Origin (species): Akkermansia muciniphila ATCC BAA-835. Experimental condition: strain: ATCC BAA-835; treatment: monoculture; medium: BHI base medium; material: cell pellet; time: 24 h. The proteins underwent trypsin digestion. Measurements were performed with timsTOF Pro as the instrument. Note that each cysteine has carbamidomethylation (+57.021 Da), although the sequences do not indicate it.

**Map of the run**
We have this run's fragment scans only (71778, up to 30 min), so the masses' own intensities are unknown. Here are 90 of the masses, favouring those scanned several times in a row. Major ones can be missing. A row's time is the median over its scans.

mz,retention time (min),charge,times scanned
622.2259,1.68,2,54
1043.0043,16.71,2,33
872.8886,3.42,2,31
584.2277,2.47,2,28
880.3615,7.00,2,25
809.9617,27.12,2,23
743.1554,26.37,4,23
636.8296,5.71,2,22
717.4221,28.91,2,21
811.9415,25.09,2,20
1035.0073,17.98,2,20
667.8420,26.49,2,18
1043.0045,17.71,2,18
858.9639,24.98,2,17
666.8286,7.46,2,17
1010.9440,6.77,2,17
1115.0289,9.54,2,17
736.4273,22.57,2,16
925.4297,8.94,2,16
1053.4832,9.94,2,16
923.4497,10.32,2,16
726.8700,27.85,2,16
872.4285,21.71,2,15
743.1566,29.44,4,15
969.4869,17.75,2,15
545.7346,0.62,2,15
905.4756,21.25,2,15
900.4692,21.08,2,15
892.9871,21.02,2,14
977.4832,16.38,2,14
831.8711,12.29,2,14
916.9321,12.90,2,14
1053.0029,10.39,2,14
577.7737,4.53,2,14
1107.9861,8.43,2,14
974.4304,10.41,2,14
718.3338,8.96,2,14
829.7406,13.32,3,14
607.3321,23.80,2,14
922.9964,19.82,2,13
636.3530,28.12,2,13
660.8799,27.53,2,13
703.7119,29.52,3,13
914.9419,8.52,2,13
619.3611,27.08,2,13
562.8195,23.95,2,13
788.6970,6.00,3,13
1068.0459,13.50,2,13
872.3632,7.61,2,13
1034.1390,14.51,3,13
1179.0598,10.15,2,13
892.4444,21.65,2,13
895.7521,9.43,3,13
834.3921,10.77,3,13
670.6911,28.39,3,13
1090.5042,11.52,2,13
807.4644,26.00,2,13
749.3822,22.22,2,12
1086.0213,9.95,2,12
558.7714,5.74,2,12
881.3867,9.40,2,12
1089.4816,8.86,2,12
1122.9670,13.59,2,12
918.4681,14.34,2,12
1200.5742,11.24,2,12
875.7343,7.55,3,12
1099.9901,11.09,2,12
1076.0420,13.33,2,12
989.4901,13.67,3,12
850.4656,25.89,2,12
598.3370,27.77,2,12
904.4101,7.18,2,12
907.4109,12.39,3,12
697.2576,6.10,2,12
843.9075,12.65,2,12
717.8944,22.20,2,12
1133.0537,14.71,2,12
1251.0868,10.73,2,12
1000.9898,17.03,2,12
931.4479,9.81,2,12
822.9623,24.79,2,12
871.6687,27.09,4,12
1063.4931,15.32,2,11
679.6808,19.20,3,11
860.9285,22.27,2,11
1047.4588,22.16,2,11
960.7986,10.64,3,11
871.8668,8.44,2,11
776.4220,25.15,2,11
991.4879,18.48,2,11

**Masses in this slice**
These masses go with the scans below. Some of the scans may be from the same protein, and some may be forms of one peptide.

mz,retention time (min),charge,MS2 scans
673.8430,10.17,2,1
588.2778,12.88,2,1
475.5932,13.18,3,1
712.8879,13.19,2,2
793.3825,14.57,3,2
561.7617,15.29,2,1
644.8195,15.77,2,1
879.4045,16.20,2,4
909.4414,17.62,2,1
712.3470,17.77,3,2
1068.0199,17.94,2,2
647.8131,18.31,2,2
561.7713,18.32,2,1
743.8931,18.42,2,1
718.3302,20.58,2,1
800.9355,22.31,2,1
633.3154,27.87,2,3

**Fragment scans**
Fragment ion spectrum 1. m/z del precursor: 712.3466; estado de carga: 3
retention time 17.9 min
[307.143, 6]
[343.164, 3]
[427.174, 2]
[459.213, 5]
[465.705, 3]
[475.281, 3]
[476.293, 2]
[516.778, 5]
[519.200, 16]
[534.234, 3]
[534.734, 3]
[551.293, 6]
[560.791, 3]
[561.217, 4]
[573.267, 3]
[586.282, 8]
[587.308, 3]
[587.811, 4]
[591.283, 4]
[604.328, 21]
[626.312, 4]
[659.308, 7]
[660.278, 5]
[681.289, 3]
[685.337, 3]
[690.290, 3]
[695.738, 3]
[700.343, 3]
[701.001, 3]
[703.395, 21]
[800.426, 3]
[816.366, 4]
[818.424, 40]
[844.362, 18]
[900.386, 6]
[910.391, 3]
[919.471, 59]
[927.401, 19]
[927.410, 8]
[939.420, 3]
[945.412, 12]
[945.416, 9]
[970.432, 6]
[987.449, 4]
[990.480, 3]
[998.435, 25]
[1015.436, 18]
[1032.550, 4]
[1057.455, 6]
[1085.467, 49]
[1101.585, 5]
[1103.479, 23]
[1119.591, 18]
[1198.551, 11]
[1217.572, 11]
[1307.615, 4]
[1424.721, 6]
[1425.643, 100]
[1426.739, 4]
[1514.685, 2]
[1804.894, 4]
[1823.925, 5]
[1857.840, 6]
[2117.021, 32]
Putative peptide: YMHSPVETASLTDVENTIK
Confidence: firm
Explained peaks:
| m/z | ion |
|---|---|
| 475.28 | y4 |
| 604.33 | y5 |
| 703.40 | y6 |
| 818.42 | y7 |
| 919.47 | y8 |
| 1032.55 | y9 |
| 516.78 | y9^2 |
| 1119.59 | y10 |
| 519.20 | b4 |
| 844.36 | b7 |
| 945.41 | b8 |
| 1103.48 | b10 |
| 659.31 | b12^2 |
| 587.31 | y5-NH3 |
| 1101.59 | y10-H2O |
| 551.29 | y10-H2O^2 |
| 927.40 | b8-H2O |
| 998.44 | b9-H2O |
| 1085.47 | b10-H2O |
| 1198.55 | b11-H2O |
| 1857.84 | b17-H2O |
| 816.37 | a7 |

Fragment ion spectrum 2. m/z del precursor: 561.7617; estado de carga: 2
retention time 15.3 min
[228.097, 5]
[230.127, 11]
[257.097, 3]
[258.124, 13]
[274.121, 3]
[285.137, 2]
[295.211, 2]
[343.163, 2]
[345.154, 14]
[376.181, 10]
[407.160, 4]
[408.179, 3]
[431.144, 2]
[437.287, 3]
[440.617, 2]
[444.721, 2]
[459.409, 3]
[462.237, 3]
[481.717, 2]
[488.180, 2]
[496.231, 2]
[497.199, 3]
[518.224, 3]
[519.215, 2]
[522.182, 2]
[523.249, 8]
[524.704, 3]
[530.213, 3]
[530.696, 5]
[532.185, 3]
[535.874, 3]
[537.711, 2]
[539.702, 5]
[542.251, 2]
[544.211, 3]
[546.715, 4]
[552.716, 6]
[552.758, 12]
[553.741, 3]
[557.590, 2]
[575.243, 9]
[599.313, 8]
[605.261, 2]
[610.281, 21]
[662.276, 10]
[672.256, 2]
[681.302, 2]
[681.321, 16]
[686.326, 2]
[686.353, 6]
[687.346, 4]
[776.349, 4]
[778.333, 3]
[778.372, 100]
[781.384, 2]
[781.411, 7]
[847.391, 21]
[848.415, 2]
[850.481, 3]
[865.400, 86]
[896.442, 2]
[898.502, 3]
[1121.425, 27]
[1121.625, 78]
Putative peptide: AWSPASFGDGK
Confidence: firm
Explained peaks:
| m/z | ion |
|---|---|
| 376.18 | y4 |
| 523.25 | y5 |
| 610.28 | y6 |
| 681.32 | y7 |
| 778.37 | y8 |
| 865.40 | y9 |
| 258.12 | b2 |
| 345.15 | b3 |
| 847.39 | y9-H2O |
| 230.13 | a2 |
| 552.76 | parent-H2O^2 |
| 343.16 | int SPAS |
| 575.24 | int PASFGD |

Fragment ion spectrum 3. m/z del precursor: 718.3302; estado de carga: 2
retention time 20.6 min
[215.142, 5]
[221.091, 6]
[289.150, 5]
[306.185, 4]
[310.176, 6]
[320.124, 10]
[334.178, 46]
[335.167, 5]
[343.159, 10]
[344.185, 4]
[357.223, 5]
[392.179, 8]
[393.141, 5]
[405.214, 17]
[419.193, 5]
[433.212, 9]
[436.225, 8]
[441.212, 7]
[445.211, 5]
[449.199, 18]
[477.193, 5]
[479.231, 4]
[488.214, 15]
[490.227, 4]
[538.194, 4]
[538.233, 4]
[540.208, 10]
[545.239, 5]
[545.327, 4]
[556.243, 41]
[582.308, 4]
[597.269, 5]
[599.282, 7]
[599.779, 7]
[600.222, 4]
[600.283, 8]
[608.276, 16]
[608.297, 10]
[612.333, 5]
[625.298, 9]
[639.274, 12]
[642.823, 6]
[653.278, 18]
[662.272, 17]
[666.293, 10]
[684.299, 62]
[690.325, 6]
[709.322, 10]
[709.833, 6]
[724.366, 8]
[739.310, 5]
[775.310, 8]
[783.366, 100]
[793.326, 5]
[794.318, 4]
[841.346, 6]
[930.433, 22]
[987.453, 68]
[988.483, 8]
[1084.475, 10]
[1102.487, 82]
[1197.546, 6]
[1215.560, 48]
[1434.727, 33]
Putative peptide: GYIDGFVQDMYK
Confidence: firm
Explained peaks:
| m/z | ion |
|---|---|
| 310.18 | y2 |
| 441.21 | y3 |
| 556.24 | y4 |
| 684.30 | y5 |
| 783.37 | y6 |
| 392.18 | y6^2 |
| 930.43 | y7 |
| 987.45 | y8 |
| 1102.49 | y9 |
| 1215.56 | y10 |
| 608.30 | y10^2 |
| 221.09 | b2 |
| 334.18 | b3 |
| 449.20 | b4 |
| 653.28 | b6 |
| 538.23 | y4-H2O |
| 666.29 | y5-H2O |
| 1084.48 | y9-H2O |
| 1197.55 | y10-H2O |
| 599.28 | y10-H2O^2 |
| 599.78 | y10-NH3^2 |
| 488.21 | b5-H2O |
| 306.19 | a3 |
| 625.30 | a6 |
| 709.32 | parent-H2O^2 |
| 320.12 | int DGF |
| 343.16 | int VQD |
| 419.19 | int DGFV |
| 490.23 | int FVQD |
| 538.19 | int QDMY |
| 600.28 | y10-NH3^2 iso1 |

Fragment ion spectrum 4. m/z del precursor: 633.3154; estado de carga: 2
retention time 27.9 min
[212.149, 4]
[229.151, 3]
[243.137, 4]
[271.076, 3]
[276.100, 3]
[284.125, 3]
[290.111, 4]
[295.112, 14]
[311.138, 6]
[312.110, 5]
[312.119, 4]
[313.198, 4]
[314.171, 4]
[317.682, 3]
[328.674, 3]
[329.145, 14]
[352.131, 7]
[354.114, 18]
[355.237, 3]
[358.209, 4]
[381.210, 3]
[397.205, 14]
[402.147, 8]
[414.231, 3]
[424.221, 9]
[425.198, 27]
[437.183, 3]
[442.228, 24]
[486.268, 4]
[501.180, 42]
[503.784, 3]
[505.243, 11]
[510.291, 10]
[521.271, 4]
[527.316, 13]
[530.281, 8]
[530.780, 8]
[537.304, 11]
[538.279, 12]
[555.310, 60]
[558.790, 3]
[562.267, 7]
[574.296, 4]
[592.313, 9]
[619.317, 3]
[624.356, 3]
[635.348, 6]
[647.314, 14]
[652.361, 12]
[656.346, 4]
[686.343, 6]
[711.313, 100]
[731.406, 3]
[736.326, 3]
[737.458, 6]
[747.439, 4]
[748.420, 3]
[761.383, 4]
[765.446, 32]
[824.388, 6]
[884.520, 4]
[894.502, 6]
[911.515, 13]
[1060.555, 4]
Putative peptide: no confident match

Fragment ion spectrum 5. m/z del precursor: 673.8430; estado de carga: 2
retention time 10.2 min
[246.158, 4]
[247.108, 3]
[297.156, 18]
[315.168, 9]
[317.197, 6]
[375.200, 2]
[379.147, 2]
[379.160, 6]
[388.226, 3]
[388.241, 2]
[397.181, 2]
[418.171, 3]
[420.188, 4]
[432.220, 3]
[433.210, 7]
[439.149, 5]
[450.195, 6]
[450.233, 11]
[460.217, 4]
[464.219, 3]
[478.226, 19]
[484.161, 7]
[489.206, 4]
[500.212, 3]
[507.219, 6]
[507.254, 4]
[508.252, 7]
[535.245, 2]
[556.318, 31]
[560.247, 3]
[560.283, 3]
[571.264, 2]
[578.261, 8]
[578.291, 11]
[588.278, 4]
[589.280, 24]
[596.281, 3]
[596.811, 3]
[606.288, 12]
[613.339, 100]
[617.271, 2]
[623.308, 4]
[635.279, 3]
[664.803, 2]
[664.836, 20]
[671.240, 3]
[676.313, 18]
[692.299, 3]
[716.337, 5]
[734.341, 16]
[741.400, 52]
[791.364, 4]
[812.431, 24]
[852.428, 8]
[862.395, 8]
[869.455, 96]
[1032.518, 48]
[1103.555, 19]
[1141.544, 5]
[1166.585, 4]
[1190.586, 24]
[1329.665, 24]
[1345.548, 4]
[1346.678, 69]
Putative peptide: GVSAYGAQGPAAAAR
Confidence: firm
Explained peaks:
| m/z | ion |
|---|---|
| 246.16 | y2 |
| 317.20 | y3 |
| 388.23 | y4 |
| 556.32 | y6 |
| 613.34 | y7 |
| 741.40 | y8 |
| 812.43 | y9 |
| 869.46 | y10 |
| 1032.52 | y11 |
| 1103.56 | y12 |
| 1190.59 | y13 |
| 315.17 | b4 |
| 478.23 | b5 |
| 535.25 | b6 |
| 606.29 | b7 |
| 734.34 | b8 |
| 791.36 | b9 |
| 852.43 | y10-NH3 |
| 508.25 | y11-NH3^2 |
| 297.16 | b4-H2O |
| 460.22 | b5-H2O |
| 588.28 | b7-H2O |
| 716.34 | b8-H2O |
| 450.23 | a5 |
| 507.25 | a6 |
| 578.29 | a7 |
| 664.84 | parent-H2O^2 |
| 1346.68 | parent |
| 379.16 | int SAYG |
| 420.19 | int YGAQ |

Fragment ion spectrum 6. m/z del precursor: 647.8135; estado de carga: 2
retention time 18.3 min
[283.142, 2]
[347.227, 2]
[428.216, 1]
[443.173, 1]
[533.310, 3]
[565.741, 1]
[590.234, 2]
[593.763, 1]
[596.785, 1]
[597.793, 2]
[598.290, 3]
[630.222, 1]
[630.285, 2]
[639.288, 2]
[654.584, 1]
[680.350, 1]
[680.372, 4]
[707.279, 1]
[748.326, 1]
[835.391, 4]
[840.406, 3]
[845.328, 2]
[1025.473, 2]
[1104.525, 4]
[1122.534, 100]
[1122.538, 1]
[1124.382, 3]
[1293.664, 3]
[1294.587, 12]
Putative peptide: TAPGQCFWSIK
Confidence: good
Explained peaks:
| m/z | ion |
|---|---|
| 347.23 | y3 |
| 533.31 | y4 |
| 680.37 | y5 |
| 840.41 | y6 |
| 1025.47 | y8 |
| 1122.54 | y9 |
| 1104.53 | y9-H2O |

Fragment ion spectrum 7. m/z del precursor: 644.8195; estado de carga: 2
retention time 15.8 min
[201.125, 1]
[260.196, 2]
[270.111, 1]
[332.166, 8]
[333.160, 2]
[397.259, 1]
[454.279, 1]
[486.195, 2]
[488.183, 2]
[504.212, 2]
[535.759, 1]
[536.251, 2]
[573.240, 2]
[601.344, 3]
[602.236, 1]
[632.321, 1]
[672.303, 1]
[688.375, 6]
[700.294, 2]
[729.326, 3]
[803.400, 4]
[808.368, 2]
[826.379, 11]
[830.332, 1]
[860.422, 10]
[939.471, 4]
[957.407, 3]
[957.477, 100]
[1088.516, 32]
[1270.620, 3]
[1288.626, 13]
Putative peptide: SLMPGDSFGHKL
Confidence: firm
Explained peaks:
| m/z | ion |
|---|---|
| 260.20 | y2 |
| 397.26 | y3 |
| 454.28 | y4 |
| 601.34 | y5 |
| 688.38 | y6 |
| 803.40 | y7 |
| 860.42 | y8 |
| 957.48 | y9 |
| 1088.52 | y10 |
| 201.13 | b2 |
| 332.17 | b3 |
| 939.47 | y9-H2O |
| 535.76 | y10-H2O^2 |
| 536.25 | y10-NH3^2 |
| 1288.63 | parent |

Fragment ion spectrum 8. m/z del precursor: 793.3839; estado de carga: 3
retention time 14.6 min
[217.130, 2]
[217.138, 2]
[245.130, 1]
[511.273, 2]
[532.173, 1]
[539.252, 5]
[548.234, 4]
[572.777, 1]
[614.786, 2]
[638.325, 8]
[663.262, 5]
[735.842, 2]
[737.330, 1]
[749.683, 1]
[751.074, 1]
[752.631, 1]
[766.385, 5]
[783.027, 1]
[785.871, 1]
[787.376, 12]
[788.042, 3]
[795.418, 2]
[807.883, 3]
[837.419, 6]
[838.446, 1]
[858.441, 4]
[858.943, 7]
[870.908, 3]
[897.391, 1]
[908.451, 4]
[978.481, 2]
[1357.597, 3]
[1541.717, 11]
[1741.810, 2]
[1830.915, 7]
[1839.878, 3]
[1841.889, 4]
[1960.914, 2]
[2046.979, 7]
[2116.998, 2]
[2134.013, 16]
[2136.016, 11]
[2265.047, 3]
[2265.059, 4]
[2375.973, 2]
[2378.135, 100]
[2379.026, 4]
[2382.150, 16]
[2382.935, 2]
Putative peptide: IMSSEDPGRPASEIAAQVNYSR
Confidence: firm
Explained peaks:
| m/z | ion |
|---|---|
| 539.25 | y4 |
| 638.33 | y5 |
| 766.39 | y6 |
| 837.42 | y7 |
| 908.45 | y8 |
| 511.27 | y9^2 |
| 858.44 | y16^2 |
| 1830.92 | y17 |
| 2046.98 | y19 |
| 2134.01 | y20 |
| 2265.06 | y21 |
| 245.13 | b2 |
| 548.23 | b5 |
| 663.26 | b6 |
| 614.79 | b12^2 |
| 1357.60 | b13 |
| 735.84 | b14^2 |
| 1541.72 | b15 |
| 870.91 | b17^2 |
| 1839.88 | b18 |
| 2117.00 | b20 |
| 217.14 | a2 |
| 787.38 | parent-H2O^3 |
| 2378.14 | parent |
| 858.94 | y16^2 iso1 |

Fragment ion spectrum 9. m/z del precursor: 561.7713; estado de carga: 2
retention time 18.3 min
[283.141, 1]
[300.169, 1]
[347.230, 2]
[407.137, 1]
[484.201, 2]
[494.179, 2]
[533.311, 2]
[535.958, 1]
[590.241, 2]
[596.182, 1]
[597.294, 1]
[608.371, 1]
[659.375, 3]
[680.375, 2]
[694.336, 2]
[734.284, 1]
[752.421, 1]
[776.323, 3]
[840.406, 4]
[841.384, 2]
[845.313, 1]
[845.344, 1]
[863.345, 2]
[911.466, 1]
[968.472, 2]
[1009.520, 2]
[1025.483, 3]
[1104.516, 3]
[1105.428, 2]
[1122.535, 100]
Against scan 6, this peptide measures about 172.08 Da lighter. Recurring here: scan 6's y3, y4, y5, y6 and y8.
Putative peptide: PGQCFWSIK
Confidence: firm
Explained peaks:
| m/z | ion |
|---|---|
| 347.23 | y3 |
| 533.31 | y4 |
| 680.38 | y5 |
| 840.41 | y6 |
| 968.47 | y7 |
| 1025.48 | y8 |
| 283.14 | b3 |
| 590.24 | b5 |
| 776.32 | b6 |
| 863.35 | b7 |
| 845.34 | b7-H2O |
| 1122.54 | parent |

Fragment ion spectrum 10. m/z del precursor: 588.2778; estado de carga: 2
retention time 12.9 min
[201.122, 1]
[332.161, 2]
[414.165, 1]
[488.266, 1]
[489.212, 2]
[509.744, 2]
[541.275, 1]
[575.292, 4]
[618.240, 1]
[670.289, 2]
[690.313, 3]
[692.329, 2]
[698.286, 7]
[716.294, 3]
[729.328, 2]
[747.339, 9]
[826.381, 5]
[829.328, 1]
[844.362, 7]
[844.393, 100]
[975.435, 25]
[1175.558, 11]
Compared with scan 7, the neutral mass is about 113.08 Da lighter. The peaks in common include scan 7's b2 and b3. Shifted by that mass: scan 7's y5 to 488.27 (y4 here), y6 to 575.29 (y5 here), y7 to 690.31 (y6 here), y8 to 747.34 (y7 here), y9 to 844.39 (y8 here).
Putative peptide: SLMPGDSFGHK
Confidence: firm
Explained peaks:
| m/z | ion |
|---|---|
| 488.27 | y4 |
| 575.29 | y5 |
| 690.31 | y6 |
| 747.34 | y7 |
| 844.39 | y8 |
| 975.44 | y9 |
| 201.12 | b2 |
| 332.16 | b3 |
| 729.33 | y7-H2O |
| 826.38 | y8-H2O |
| 670.29 | b7-H2O |

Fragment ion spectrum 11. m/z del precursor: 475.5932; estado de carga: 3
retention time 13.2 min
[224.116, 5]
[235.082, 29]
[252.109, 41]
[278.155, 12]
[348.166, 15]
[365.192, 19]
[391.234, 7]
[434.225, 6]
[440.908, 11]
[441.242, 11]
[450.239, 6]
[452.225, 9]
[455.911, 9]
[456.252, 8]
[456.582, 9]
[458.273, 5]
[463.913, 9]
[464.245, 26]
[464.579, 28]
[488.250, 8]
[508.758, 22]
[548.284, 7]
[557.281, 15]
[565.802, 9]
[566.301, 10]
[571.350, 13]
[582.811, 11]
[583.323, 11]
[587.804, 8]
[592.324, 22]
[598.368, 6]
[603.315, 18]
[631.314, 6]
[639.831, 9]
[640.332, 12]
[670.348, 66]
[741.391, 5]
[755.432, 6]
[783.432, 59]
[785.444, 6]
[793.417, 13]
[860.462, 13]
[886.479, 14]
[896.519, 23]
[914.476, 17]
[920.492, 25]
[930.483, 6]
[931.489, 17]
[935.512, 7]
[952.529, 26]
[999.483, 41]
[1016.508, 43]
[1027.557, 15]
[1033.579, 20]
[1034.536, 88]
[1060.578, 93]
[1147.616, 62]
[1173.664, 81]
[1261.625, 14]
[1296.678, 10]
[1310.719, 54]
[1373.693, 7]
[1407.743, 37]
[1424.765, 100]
Putative peptide: NHISLTRPDLMK
Confidence: firm
Explained peaks:
| m/z | ion |
|---|---|
| 278.16 | y2 |
| 391.23 | y3 |
| 603.32 | y5 |
| 860.46 | y7 |
| 1060.58 | y9 |
| 1173.66 | y10 |
| 1310.72 | y11 |
| 252.11 | b2 |
| 365.19 | b3 |
| 452.23 | b4 |
| 1034.54 | b9 |
| 1147.62 | b10 |
| 639.83 | b11^2 |
| 488.25 | y4-H2O |
| 235.08 | b2-NH3 |
| 348.17 | b3-NH3 |
| 548.28 | b5-NH3 |
| 508.76 | b9-H2O^2 |
| 565.80 | b10-NH3^2 |
| 1261.63 | b11-NH3 |
| 631.31 | b11-NH3^2 |
| 224.12 | a2 |
| 1424.77 | parent |
| 458.27 | int SLTR |
| 566.30 | b10-NH3^2 iso1 |
| 640.33 | b11^2 iso1 |

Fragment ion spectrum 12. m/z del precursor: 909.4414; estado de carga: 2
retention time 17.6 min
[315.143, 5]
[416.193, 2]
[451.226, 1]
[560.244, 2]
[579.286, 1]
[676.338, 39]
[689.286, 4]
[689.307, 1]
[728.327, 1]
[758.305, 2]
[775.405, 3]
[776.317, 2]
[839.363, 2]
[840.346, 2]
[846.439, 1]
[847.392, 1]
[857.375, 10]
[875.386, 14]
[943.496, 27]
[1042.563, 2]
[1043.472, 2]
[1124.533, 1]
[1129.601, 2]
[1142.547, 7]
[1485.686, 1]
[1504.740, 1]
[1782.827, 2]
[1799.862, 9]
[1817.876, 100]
Putative peptide: WQTSGESVPAVPQEFR
Confidence: firm
Explained peaks:
| m/z | ion |
|---|---|
| 451.23 | y3 |
| 579.29 | y4 |
| 676.34 | y5 |
| 775.41 | y6 |
| 846.44 | y7 |
| 943.50 | y8 |
| 1042.56 | y9 |
| 1129.60 | y10 |
| 315.14 | b2 |
| 416.19 | b3 |
| 560.24 | b5 |
| 689.29 | b6 |
| 776.32 | b7 |
| 875.39 | b8 |
| 1043.47 | b10 |
| 1142.55 | b11 |
| 758.31 | b7-H2O |
| 857.38 | b8-H2O |
| 1124.53 | b11-H2O |
| 847.39 | a8 |
| 1817.88 | parent |

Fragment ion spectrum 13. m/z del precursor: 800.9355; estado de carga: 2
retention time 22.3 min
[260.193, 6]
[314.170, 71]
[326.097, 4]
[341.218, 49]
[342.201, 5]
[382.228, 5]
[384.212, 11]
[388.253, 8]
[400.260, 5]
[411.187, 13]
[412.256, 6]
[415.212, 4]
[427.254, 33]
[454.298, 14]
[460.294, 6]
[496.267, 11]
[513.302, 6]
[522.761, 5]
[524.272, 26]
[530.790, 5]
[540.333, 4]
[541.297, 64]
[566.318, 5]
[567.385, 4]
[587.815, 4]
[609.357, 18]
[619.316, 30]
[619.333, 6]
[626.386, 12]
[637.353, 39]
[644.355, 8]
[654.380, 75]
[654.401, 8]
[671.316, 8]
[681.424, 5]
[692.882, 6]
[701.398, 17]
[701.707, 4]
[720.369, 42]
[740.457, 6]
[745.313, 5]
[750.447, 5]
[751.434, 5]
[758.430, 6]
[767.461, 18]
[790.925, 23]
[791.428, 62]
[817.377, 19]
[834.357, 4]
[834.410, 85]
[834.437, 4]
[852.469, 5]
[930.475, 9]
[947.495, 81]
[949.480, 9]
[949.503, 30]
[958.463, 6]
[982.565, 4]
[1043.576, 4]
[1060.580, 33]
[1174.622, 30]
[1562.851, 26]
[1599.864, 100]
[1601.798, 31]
Putative peptide: AELLNILNTCAQLK
Confidence: firm
Explained peaks:
| m/z | ion |
|---|---|
| 260.19 | y2 |
| 388.25 | y3 |
| 619.32 | y5 |
| 720.37 | y6 |
| 834.41 | y7 |
| 947.50 | y8 |
| 1060.58 | y9 |
| 530.79 | y9^2 |
| 1174.62 | y10 |
| 587.82 | y10^2 |
| 644.36 | y11^2 |
| 314.17 | b3 |
| 427.25 | b4 |
| 541.30 | b5 |
| 654.38 | b6 |
| 767.46 | b7 |
| 817.38 | y7-NH3 |
| 930.48 | y8-NH3 |
| 524.27 | b5-NH3 |
| 637.35 | b6-NH3 |
| 513.30 | a5 |
| 626.39 | a6 |
| 341.22 | int LLN |
| 454.30 | int LLNI |

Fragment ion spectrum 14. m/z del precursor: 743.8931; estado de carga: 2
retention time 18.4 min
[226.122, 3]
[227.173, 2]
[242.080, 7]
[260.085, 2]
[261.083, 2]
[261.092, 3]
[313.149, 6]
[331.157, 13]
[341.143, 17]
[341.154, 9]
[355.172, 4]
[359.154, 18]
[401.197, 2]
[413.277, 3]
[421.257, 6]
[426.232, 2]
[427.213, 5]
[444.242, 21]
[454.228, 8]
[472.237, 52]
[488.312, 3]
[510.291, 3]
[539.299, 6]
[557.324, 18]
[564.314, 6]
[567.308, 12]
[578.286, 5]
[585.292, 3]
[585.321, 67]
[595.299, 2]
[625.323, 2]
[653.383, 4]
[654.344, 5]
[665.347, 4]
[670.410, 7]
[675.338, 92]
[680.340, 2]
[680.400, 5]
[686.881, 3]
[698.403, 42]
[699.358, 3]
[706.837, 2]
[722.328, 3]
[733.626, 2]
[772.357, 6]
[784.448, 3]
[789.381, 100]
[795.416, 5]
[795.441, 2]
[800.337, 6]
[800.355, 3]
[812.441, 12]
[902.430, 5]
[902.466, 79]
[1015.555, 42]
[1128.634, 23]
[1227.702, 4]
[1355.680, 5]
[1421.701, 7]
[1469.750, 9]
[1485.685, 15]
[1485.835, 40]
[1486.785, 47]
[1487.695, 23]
Putative peptide: N(+0.98)GSVLLINPSASASR
Confidence: firm
Explained peaks:
| m/z | ion |
|---|---|
| 578.29 | y6 |
| 675.34 | y7 |
| 789.38 | y8 |
| 902.47 | y9 |
| 1015.56 | y10 |
| 1128.63 | y11 |
| 1227.70 | y12 |
| 260.09 | b3 |
| 359.15 | b4 |
| 472.24 | b5 |
| 585.32 | b6 |
| 698.40 | b7 |
| 812.44 | b8 |
| 772.36 | y8-NH3 |
| 341.14 | b4-H2O |
| 454.23 | b5-H2O |
| 567.31 | b6-H2O |
| 680.40 | b7-H2O |
| 795.42 | b8-NH3 |
| 331.16 | a4 |
| 444.24 | a5 |
| 557.32 | a6 |
| 670.41 | a7 |
| 784.45 | a8 |
| 1486.79 | parent |
| 227.17 | int LL |

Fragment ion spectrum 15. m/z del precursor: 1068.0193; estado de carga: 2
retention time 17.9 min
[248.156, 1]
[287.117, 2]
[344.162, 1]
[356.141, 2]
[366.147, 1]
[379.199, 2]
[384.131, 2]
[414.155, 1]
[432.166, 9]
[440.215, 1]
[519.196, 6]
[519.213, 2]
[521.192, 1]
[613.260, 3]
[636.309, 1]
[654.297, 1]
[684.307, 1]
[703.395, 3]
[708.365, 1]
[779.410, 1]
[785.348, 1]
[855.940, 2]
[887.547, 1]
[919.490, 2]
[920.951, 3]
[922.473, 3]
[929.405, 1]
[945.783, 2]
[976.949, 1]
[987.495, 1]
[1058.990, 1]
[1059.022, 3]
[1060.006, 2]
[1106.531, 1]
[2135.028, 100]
Putative peptide: YMHSPVETASLTDVENTIK
Confidence: good
Explained peaks:
| m/z | ion |
|---|---|
| 703.40 | y6 |
| 920.95 | y17^2 |
| 432.17 | b3 |
| 519.20 | b4 |
| 414.16 | b3-H2O |
| 929.41 | b17-H2O^2 |
| 1059.02 | parent-H2O^2 |
| 2135.03 | parent |

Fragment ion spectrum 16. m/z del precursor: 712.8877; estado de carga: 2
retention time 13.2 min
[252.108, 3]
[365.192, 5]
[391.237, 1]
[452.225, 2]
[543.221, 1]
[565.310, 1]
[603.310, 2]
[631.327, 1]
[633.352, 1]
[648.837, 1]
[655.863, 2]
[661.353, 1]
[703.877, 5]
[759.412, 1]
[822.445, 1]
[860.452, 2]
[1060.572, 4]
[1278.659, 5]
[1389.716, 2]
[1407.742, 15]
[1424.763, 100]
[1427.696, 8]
The same neutral mass as scan 11, in a different charge state and at about the same time. Shared peaks include that scan's b2, b3, b4, y3, y5, y7 and y9.
Putative peptide: NHISLTRPDLMK
Confidence: firm
Explained peaks:
| m/z | ion |
|---|---|
| 391.24 | y3 |
| 603.31 | y5 |
| 759.41 | y6 |
| 860.45 | y7 |
| 1060.57 | y9 |
| 655.86 | y11^2 |
| 252.11 | b2 |
| 365.19 | b3 |
| 452.23 | b4 |
| 565.31 | b5 |
| 822.45 | b7 |
| 1278.66 | b11 |
| 631.33 | b11-NH3^2 |
| 703.88 | parent-H2O^2 |
| 1424.76 | parent |

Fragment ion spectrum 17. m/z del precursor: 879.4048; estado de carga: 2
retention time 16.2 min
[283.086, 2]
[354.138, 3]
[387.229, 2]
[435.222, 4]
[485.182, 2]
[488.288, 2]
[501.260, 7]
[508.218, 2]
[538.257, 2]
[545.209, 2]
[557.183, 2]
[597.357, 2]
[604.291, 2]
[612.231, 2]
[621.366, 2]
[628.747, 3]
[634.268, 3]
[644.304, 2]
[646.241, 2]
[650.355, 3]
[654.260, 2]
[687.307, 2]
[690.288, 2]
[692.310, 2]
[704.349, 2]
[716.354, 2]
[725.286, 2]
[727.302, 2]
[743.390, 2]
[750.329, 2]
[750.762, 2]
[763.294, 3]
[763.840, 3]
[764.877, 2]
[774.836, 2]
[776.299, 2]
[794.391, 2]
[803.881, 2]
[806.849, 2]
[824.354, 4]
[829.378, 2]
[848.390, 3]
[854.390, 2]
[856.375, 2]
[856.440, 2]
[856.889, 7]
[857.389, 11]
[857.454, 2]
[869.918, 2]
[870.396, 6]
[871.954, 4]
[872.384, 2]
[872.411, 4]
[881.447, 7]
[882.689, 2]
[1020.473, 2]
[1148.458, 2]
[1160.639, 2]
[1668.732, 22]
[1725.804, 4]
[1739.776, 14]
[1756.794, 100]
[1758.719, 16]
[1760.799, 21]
Putative peptide: no reliable match

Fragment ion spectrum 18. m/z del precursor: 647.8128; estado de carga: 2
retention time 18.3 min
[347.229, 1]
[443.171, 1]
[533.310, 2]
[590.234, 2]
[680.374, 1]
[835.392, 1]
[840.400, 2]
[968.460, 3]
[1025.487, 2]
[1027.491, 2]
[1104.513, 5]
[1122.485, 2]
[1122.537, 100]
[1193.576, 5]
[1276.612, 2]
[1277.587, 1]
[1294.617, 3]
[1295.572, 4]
Same precursor as scan 6 and at about the same time. The peaks in common include scan 6's y3, y4, y5, y6, y8 and y9.
Putative peptide: TAPGQCFWSIK
Confidence: firm
Explained peaks:
| m/z | ion |
|---|---|
| 347.23 | y3 |
| 533.31 | y4 |
| 680.37 | y5 |
| 840.40 | y6 |
| 968.46 | y7 |
| 1025.49 | y8 |
| 1122.54 | y9 |
| 1193.58 | y10 |
| 1294.62 | parent |
| 443.17 | int PGQC |
| 590.23 | int PGQCF |

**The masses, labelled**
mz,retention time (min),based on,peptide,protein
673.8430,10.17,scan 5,GVSAYGAQGPAAAAR,Fibronectin type-III domain-containing protein (B2ULM6)
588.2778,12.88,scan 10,SLMPGDSFGHK,Peptidase M42 family protein (B2UP05)
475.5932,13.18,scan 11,NHISLTRPDLMK,Fibronectin type-III domain-containing protein (B2ULM6)
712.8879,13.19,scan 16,NHISLTRPDLMK,Fibronectin type-III domain-containing protein (B2ULM6)
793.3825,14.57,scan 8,IMSSEDPGRPASEIAAQVNYSR,Fibronectin type-III domain-containing protein (B2ULM6)
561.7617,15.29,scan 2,AWSPASFGDGK,Fibronectin type-III domain-containing protein (B2ULM6)
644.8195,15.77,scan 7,SLMPGDSFGHKL,Peptidase M42 family protein (B2UP05)
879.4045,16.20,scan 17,unknown,-
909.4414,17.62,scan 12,WQTSGESVPAVPQEFR,Fibronectin type-III domain-containing protein (B2ULM6)
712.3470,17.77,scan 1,YMHSPVETASLTDVENTIK,Peptidase M42 family protein (B2UP05)
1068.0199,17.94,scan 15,YMHSPVETASLTDVENTIK,Peptidase M42 family protein (B2UP05)
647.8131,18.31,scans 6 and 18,TAPGQCFWSIK,Fibronectin type-III domain-containing protein (B2ULM6)
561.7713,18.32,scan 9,PGQCFWSIK,Fibronectin type-III domain-containing protein (B2ULM6)
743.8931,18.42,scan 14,N(+0.98)GSVLLINPSASASR,Fibronectin type-III domain-containing protein (B2ULM6)
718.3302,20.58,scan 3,GYIDGFVQDMYK,Fibronectin type-III domain-containing protein (B2ULM6)
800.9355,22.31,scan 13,AELLNILNTCAQLK,Fibronectin type-III domain-containing protein (B2ULM6)
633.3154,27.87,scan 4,unknown,-

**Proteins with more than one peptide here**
- Scans 1, 7, 10 and 15: 3 peptides of Peptidase M42 family protein (Amuc_0537, B2UP05). These scans cover residues 322-340 and 348-359 of its 359 residues.
- Scans 2, 3, 5, 6, 8, 9, 11, 12, 13, 14, 16 and 18: 10 peptides of Fibronectin type-III domain-containing protein (Amuc_1593, B2ULM6). These scans cover residues 24-39, 64-77, 150-161, 163-177, 211-221, 228-239, 332-353, 358-368 and 471-485 of its 486 residues.